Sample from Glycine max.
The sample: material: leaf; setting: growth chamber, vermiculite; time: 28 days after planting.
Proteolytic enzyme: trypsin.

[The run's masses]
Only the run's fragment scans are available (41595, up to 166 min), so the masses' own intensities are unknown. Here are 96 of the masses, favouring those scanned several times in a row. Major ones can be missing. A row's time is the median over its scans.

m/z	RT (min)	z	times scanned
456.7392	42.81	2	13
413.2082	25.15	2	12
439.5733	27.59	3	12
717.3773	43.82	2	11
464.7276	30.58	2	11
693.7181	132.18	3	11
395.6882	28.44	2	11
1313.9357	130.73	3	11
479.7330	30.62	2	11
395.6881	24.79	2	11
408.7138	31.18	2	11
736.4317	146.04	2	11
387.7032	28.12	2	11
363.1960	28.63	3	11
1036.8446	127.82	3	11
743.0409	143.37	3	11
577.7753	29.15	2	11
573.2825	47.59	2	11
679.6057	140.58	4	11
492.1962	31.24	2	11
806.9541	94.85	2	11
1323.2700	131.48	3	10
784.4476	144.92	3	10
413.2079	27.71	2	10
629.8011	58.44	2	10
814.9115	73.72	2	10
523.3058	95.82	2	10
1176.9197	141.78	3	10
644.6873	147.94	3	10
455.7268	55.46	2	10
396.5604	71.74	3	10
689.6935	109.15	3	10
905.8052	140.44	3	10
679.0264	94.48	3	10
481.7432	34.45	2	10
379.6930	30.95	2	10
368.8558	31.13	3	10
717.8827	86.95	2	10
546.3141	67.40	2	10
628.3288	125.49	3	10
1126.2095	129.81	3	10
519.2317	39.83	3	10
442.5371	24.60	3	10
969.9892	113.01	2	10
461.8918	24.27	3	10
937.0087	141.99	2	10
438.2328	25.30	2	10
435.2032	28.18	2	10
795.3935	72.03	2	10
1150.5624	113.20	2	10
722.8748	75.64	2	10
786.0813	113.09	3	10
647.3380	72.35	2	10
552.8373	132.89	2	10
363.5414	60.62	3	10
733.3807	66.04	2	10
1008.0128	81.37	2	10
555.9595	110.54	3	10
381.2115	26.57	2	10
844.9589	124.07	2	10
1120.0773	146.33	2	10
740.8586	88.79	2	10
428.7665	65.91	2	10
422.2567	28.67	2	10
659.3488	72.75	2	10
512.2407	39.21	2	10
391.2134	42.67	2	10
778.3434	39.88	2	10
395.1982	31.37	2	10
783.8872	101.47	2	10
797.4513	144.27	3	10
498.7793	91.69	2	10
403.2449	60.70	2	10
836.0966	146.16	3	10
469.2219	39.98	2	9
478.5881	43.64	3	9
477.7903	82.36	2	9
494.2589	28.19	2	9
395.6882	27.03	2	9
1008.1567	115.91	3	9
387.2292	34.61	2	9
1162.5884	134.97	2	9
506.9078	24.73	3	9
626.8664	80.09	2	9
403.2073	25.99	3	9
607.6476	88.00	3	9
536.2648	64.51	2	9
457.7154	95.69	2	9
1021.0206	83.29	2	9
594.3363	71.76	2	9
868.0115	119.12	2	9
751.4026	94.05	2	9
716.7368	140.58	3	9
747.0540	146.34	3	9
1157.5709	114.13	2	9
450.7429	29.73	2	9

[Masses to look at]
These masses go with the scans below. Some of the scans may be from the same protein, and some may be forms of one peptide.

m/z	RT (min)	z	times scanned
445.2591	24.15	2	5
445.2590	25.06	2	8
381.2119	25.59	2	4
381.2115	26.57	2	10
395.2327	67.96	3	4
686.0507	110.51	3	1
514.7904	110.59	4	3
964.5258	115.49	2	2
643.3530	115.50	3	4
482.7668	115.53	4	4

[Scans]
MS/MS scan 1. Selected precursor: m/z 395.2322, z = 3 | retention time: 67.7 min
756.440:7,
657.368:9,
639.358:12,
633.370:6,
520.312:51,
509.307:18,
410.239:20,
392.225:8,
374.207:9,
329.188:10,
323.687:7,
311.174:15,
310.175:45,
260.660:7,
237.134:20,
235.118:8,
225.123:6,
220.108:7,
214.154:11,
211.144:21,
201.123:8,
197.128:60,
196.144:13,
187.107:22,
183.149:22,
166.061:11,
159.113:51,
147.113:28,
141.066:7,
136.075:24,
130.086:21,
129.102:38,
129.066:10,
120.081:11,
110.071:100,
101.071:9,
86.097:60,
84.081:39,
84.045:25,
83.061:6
Ranking:
  QLSVVHPIYK: 0.99
What each peak is: 110.071 [Imm-H] | 86.097 [Imm-L/I] | 159.113 [internal-SV-CO] | 520.312 [y4] | 310.175 [y2] | 84.081 [Imm-K-NH3] | 129.102 [y1-H2O] | 147.113 [y1] | 84.045 [Imm-Q-NH3] | 136.075 [Imm-Y] | 187.107 [internal-SV] | 183.149 [internal-PI-CO] | 211.144 [internal-PI] | 130.086 [y1-NH3] | 237.134 [internal-VH] | 410.239 [b4-H2O] | 509.307 [b5-H2O] | 311.174 [b3-H2O] | 214.154 [a2] | 657.368 [y5] | 101.071 [a1] | 374.207 [internal-PIY] | 201.123 [internal-LS] | 235.118 [internal-HP] | 756.440 [y6] | 260.660 [y4++] | 323.687 [b6-H2O++] | 225.123 [b2-NH3]

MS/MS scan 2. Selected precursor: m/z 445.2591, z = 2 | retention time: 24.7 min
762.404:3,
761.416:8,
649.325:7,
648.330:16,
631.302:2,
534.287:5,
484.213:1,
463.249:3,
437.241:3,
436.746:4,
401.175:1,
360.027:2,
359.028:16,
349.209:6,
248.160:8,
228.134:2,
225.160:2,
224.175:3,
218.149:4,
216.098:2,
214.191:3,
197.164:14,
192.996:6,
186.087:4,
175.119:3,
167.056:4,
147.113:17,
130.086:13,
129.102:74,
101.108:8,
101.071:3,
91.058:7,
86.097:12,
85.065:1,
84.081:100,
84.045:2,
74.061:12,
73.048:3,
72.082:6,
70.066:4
Ranking:
  KINANTTK: 0.99
What each peak is: 84.081 [Imm-K-NH3] | 129.102 [y1-H2O] | 147.113 [y1] | 648.330 [y6] | 130.086 [y1-NH3] | 86.097 [Imm-L/I] | 74.061 [Imm-T] | 101.108 [a1] | 761.416 [y7] | 248.160 [y2] | 349.209 [y3] | 534.287 [y5] | 436.746 [p-NH3++] | 463.249 [y4] | 224.175 [b2-H2O] | 214.191 [a2] | 631.302 [y6-NH3] | 225.160 [b2-NH3] | 401.175 [internal-NANT]

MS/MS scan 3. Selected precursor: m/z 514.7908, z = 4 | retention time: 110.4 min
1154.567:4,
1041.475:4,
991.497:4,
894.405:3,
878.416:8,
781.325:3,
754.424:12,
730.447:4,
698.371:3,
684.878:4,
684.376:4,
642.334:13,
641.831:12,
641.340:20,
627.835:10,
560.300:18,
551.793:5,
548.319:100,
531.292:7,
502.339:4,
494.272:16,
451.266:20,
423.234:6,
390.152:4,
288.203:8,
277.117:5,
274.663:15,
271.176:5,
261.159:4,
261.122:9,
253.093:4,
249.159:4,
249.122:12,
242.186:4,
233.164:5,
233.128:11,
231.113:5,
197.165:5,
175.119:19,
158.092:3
Ranking:
  KLFILDHHDYLIPYLR: 0.99
What each peak is: 548.319 [y4] | 451.266 [y3] | 175.119 [y1] | 560.300 [b9++] | 494.272 [b8-NH3++] | 274.663 [y4++] | 642.334 [b10++ isotope] | 641.831 [b10++] | 233.128 [internal-PY-CO] | 261.122 [internal-PY] | 288.203 [y2] | 531.292 [y4-NH3] | 233.164 [internal-LF-CO] | 271.176 [y2-NH3] | 551.793 [b9-NH3++] | 253.093 [internal-DH] | 261.159 [internal-LF] | 390.152 [internal-DHH] | 502.339 [b4] | 242.186 [b2] | 730.447 [b6] | 158.092 [y1-NH3] | 698.371 [b11++]

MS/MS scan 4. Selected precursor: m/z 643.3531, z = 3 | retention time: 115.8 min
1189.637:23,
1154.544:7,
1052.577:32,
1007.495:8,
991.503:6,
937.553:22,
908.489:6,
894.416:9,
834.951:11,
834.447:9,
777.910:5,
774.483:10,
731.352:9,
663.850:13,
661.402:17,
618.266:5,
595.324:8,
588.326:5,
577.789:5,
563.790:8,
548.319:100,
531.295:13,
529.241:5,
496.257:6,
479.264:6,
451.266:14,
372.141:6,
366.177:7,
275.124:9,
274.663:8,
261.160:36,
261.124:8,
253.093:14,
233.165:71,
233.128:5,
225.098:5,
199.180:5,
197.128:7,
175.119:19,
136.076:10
Compared with scan 3, this peptide measures about 128.10 Da lighter. The peaks in common include scan 3's y1, y3, y4 and y4++. Shifted by that mass, divided by the ion's charge: that scan's b9++ to 496.257 (b8++ here), b10++ to 577.789 (b9++ here).
Ranking:
  LFILDHHDYLIPYLR: 0.99
What each peak is: 548.319 [y4] | 233.165 [a2] | 261.160 [b2] | 1052.577 [y8] | 1189.637 [y9] | 937.553 [y7] | 175.119 [y1] | 661.402 [y5] | 451.266 [y3] | 253.093 [internal-DH] | 531.295 [y4-NH3] | 663.850 [y10++] | 834.951 [y13++ isotope] | 136.076 [Imm-Y] | 774.483 [y6] | 834.447 [y13++] | 275.124 [internal-HH] | 274.663 [y4++] | 595.324 [y9++] | 261.124 [internal-PY] | 366.177 [internal-LDH] | 991.503 [b8] | 496.257 [b8++] | 479.264 [internal-ILDH] | 225.098 [internal-DH-CO] | 777.910 [y12++] | 529.241 [internal-HDYL] | 233.128 [internal-PY-CO] | 577.789 [b9++]

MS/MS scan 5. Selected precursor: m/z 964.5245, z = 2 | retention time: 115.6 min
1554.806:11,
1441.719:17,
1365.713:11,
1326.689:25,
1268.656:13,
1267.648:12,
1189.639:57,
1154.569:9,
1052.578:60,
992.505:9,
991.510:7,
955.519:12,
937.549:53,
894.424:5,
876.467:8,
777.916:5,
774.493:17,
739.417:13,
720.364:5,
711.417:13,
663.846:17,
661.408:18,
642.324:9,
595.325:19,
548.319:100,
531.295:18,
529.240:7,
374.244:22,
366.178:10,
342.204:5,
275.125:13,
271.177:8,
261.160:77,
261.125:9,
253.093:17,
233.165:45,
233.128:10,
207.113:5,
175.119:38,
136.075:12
Same neutral mass as scan 4, at another charge and at about the same time. The peaks in common include that scan's y5, y6, y7, y8, y9, y9++, y10++ and y12++.
Ranking:
  LFILDHHDYLIPYLR: 0.99
What each peak is: 548.319 [y4] | 261.160 [b2] | 1052.578 [y8] | 1189.639 [y9] | 937.549 [y7] | 233.165 [a2] | 175.119 [y1] | 1326.689 [y10] | 374.244 [b3] | 595.325 [y9++] | 661.408 [y5] | 531.295 [y4-NH3] | 774.493 [y6] | 663.846 [y10++] | 1441.719 [y11] | 253.093 [internal-DH] | 275.125 [internal-HH] | 1268.656 [b10 isotope] | 711.417 [a6] | 739.417 [b6] | 136.075 [Imm-Y] | 955.519 [p-H2O++] | 1267.648 [b10] | 1554.806 [y12] | 366.178 [internal-LDH] | 233.128 [internal-PY-CO] | 261.125 [internal-PY] | 1154.569 [b9] | 876.467 [b7] | 271.177 [y2-NH3] | 529.240 [internal-HDYL] | 991.510 [b8] | 342.204 [internal-ILD] | 777.916 [y12++]

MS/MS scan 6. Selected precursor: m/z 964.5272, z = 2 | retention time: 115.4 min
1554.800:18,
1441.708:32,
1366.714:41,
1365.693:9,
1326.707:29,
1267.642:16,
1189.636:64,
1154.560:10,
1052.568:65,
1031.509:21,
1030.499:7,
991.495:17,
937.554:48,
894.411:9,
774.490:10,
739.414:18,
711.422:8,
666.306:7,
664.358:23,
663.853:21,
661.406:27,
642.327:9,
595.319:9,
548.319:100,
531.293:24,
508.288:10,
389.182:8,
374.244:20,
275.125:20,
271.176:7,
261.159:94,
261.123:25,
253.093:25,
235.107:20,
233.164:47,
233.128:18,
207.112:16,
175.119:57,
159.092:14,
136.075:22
The same neutral mass as scan 4, at another charge and at about the same time. Shared peaks include that scan's y4, y5, y6, y7, y8, y9, y9++ and y10++.
Ranking:
  LFILDHHDYLIPYLR: 0.99
What each peak is: 548.319 [y4] | 261.159 [b2] | 1052.568 [y8] | 1189.636 [y9] | 175.119 [y1] | 937.554 [y7] | 233.164 [a2] | 1441.708 [y11] | 1326.707 [y10] | 661.406 [y5] | 261.123 [internal-PY] | 253.093 [internal-DH] | 531.293 [y4-NH3] | 664.358 [y10++ isotope] | 136.075 [Imm-Y] | 663.853 [y10++] | 374.244 [b3] | 275.125 [internal-HH] | 233.128 [internal-PY-CO] | 1554.800 [y12] | 739.414 [b6] | 991.495 [b8] | 1267.642 [b10] | 774.490 [y6] | 1154.560 [b9] | 595.319 [y9++] | 711.422 [a6] | 271.176 [y2-NH3]

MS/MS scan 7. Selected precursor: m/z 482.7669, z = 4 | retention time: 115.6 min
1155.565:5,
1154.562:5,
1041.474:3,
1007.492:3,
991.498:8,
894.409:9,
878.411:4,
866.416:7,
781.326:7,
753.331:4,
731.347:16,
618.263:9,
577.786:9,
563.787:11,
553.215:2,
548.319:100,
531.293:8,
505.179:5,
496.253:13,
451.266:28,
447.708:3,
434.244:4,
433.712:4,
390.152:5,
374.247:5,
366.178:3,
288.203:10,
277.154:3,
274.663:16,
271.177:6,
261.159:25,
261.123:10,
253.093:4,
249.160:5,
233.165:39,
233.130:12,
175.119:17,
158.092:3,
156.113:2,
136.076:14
Same neutral mass as scan 4, at another charge and at about the same time. Shared peaks include that scan's b2, b8, b8++, b9++, y1, y3, y4 and y4++.
Ranking:
  LFILDHHDYLIPYLR: 0.99
What each peak is: 548.319 [y4] | 233.165 [a2] | 451.266 [y3] | 261.159 [b2] | 175.119 [y1] | 274.663 [y4++] | 136.076 [Imm-Y] | 496.253 [b8++] | 233.130 [internal-PY-CO] | 288.203 [y2] | 261.123 [internal-PY] | 577.786 [b9++] | 991.498 [b8] | 531.293 [y4-NH3] | 271.177 [y2-NH3] | 390.152 [internal-DHH] | 505.179 [internal-DHHD] | 249.160 [internal-YL-CO] | 1155.565 [b9 isotope] | 374.247 [b3] | 1154.562 [b9] | 253.093 [internal-DH] | 434.244 [y3-NH3] | 158.092 [y1-NH3] | 366.178 [internal-LDH] | 277.154 [internal-YL] | 553.215 [internal-HHDY]

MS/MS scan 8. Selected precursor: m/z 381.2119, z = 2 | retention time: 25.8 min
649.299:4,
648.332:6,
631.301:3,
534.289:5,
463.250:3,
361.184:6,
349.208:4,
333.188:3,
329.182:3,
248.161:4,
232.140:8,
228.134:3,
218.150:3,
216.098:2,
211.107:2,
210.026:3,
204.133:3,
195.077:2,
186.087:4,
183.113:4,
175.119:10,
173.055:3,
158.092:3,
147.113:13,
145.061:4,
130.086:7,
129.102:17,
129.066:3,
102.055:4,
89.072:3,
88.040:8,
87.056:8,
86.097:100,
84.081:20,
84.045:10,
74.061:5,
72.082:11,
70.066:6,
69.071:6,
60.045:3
Compared with scan 2, this peptide measures about 128.09 Da lighter. Recurring here: scan 2's y1, y2, y3, y4, y5 and y6.
Ranking:
  INANTTK: 0.99
What each peak is: 86.097 [Imm-L/I] | 84.081 [Imm-K-NH3] | 129.102 [y1-H2O] | 147.113 [y1] | 87.056 [Imm-N] | 130.086 [y1-NH3] | 648.332 [y6] | 534.289 [y5] | 74.061 [Imm-T] | 248.161 [y2] | 349.208 [y3] | 186.087 [internal-NA] | 158.092 [internal-NA-CO] | 228.134 [b2] | 631.301 [y6-NH3] | 463.250 [y4] | 211.107 [b2-NH3] | 216.098 [internal-NT]

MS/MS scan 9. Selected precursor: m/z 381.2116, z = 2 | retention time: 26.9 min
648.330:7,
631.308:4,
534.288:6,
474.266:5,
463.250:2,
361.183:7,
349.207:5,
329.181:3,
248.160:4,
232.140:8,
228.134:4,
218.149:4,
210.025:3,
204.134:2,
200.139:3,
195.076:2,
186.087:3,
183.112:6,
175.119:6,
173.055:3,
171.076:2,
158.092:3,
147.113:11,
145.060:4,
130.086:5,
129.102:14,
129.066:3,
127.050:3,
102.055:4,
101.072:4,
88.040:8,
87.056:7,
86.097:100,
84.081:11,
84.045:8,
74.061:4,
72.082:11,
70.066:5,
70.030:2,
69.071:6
The same precursor as scan 8. Recurring here: scan 8's b2, y1, y2, y3, y4, y5 and y6.
Ranking:
  INANTTK: 0.99
What each peak is: 86.097 [Imm-L/I] | 129.102 [y1-H2O] | 84.081 [Imm-K-NH3] | 147.113 [y1] | 87.056 [Imm-N] | 648.330 [y6] | 534.288 [y5] | 349.207 [y3] | 130.086 [y1-NH3] | 248.160 [y2] | 74.061 [Imm-T] | 631.308 [y6-NH3] | 228.134 [b2] | 200.139 [a2] | 186.087 [internal-NA] | 158.092 [internal-NA-CO] | 463.250 [y4]

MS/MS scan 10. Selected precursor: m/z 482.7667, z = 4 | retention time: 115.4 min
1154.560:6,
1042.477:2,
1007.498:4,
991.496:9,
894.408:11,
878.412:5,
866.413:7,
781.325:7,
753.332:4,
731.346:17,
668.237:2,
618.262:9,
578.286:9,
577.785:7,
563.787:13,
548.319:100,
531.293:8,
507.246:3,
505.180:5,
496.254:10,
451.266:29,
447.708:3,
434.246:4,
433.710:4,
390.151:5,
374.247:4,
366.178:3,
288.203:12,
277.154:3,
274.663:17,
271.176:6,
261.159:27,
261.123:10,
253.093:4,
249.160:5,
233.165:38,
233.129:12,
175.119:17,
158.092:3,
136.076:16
Same neutral mass as scan 4, at another charge and at about the same time. Shared peaks include scan 4's b2, b8, b8++, b9++, y1, y3, y4 and y4++.
Ranking:
  LFILDHHDYLIPYLR: 0.99
What each peak is: 548.319 [y4] | 233.165 [a2] | 451.266 [y3] | 261.159 [b2] | 175.119 [y1] | 274.663 [y4++] | 136.076 [Imm-Y] | 288.203 [y2] | 233.129 [internal-PY-CO] | 496.254 [b8++] | 261.123 [internal-PY] | 991.496 [b8] | 578.286 [b9++ isotope] | 531.293 [y4-NH3] | 577.785 [b9++] | 271.176 [y2-NH3] | 1154.560 [b9] | 505.180 [internal-DHHD] | 390.151 [internal-DHH] | 249.160 [internal-YL-CO] | 253.093 [internal-DH] | 374.247 [b3] | 158.092 [y1-NH3] | 366.178 [internal-LDH] | 277.154 [internal-YL]

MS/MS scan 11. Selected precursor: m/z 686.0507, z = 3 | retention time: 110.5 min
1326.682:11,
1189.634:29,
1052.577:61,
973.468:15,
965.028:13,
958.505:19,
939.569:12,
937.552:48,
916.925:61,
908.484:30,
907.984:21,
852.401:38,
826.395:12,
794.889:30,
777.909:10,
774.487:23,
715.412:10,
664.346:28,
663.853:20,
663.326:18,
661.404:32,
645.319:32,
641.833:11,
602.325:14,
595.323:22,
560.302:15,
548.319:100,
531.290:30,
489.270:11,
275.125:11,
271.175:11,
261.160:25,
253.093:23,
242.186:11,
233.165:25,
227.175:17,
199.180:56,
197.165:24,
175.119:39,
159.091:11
The same neutral mass as scan 3, in a different charge state and at about the same time. The peaks in common include scan 3's b2, b9++, b10++, y1 and y4.
Ranking:
  KLFILDHHDYLIPYLR: 0.99
What each peak is: 548.319 [y4] | 1052.577 [y8] | 199.180 [internal-IL-CO] | 937.552 [y7] | 175.119 [y1] | 661.404 [y5] | 531.290 [y4-NH3] | 908.484 [y14++ isotope] | 1189.634 [y9] | 233.165 [internal-LF-CO] | 261.160 [internal-LF] | 774.487 [y6] | 253.093 [internal-DH] | 595.323 [y9++] | 907.984 [y14++] | 663.853 [y10++] | 227.175 [internal-IL] | 560.302 [b9++] | 242.186 [b2] | 641.833 [b10++] | 489.270 [internal-FILD] | 275.125 [internal-HH] | 271.175 [y2-NH3] | 777.909 [y12++]

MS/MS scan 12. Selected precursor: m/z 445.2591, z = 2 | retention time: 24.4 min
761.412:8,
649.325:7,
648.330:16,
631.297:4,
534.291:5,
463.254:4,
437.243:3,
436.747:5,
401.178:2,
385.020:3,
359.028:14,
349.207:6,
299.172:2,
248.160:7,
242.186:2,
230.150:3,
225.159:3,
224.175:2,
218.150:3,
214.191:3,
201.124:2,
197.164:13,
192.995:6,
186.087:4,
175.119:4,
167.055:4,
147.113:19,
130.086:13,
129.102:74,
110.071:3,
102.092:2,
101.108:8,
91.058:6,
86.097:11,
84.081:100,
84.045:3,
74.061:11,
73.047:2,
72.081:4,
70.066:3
Same precursor as scan 2 and at about the same time. Shared peaks include that scan's y1, y2, y3, y4, y5, y6 and y7.
Ranking:
  KINANTTK: 0.99
What each peak is: 84.081 [Imm-K-NH3] | 129.102 [y1-H2O] | 147.113 [y1] | 648.330 [y6] | 130.086 [y1-NH3] | 86.097 [Imm-L/I] | 74.061 [Imm-T] | 101.108 [a1] | 761.412 [y7] | 248.160 [y2] | 349.207 [y3] | 534.291 [y5] | 436.747 [p-NH3++] | 463.254 [y4] | 631.297 [y6-NH3] | 214.191 [a2] | 225.159 [b2-NH3] | 230.150 [y2-H2O] | 401.178 [internal-NANT] | 242.186 [b2] | 224.175 [b2-H2O] | 299.172 [internal-INA]

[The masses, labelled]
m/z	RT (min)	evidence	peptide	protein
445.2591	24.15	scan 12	KINANTTK	LOX1.5
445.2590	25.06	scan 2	KINANTTK	LOX1.5
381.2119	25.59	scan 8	INANTTK	LOX1.5
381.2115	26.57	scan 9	INANTTK	LOX1.5
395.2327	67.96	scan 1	QLSVVHPIYK	LOX1.5
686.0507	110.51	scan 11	KLFILDHHDYLIPYLR	LOX1.5
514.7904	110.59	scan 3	KLFILDHHDYLIPYLR	LOX1.5
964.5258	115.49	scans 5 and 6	LFILDHHDYLIPYLR	LOX1.5
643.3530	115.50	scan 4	LFILDHHDYLIPYLR	LOX1.5
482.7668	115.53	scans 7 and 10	LFILDHHDYLIPYLR	LOX1.5

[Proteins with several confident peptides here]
- Scans 1, 2, 3, 4, 5, 6, 7, 8, 9, 10, 11 and 12: 5 peptides of Linoleate 9S-lipoxygenase-4 (LOX1.5, P38417). These scans cover residues 418-441 and 531-540 of its 853 residues.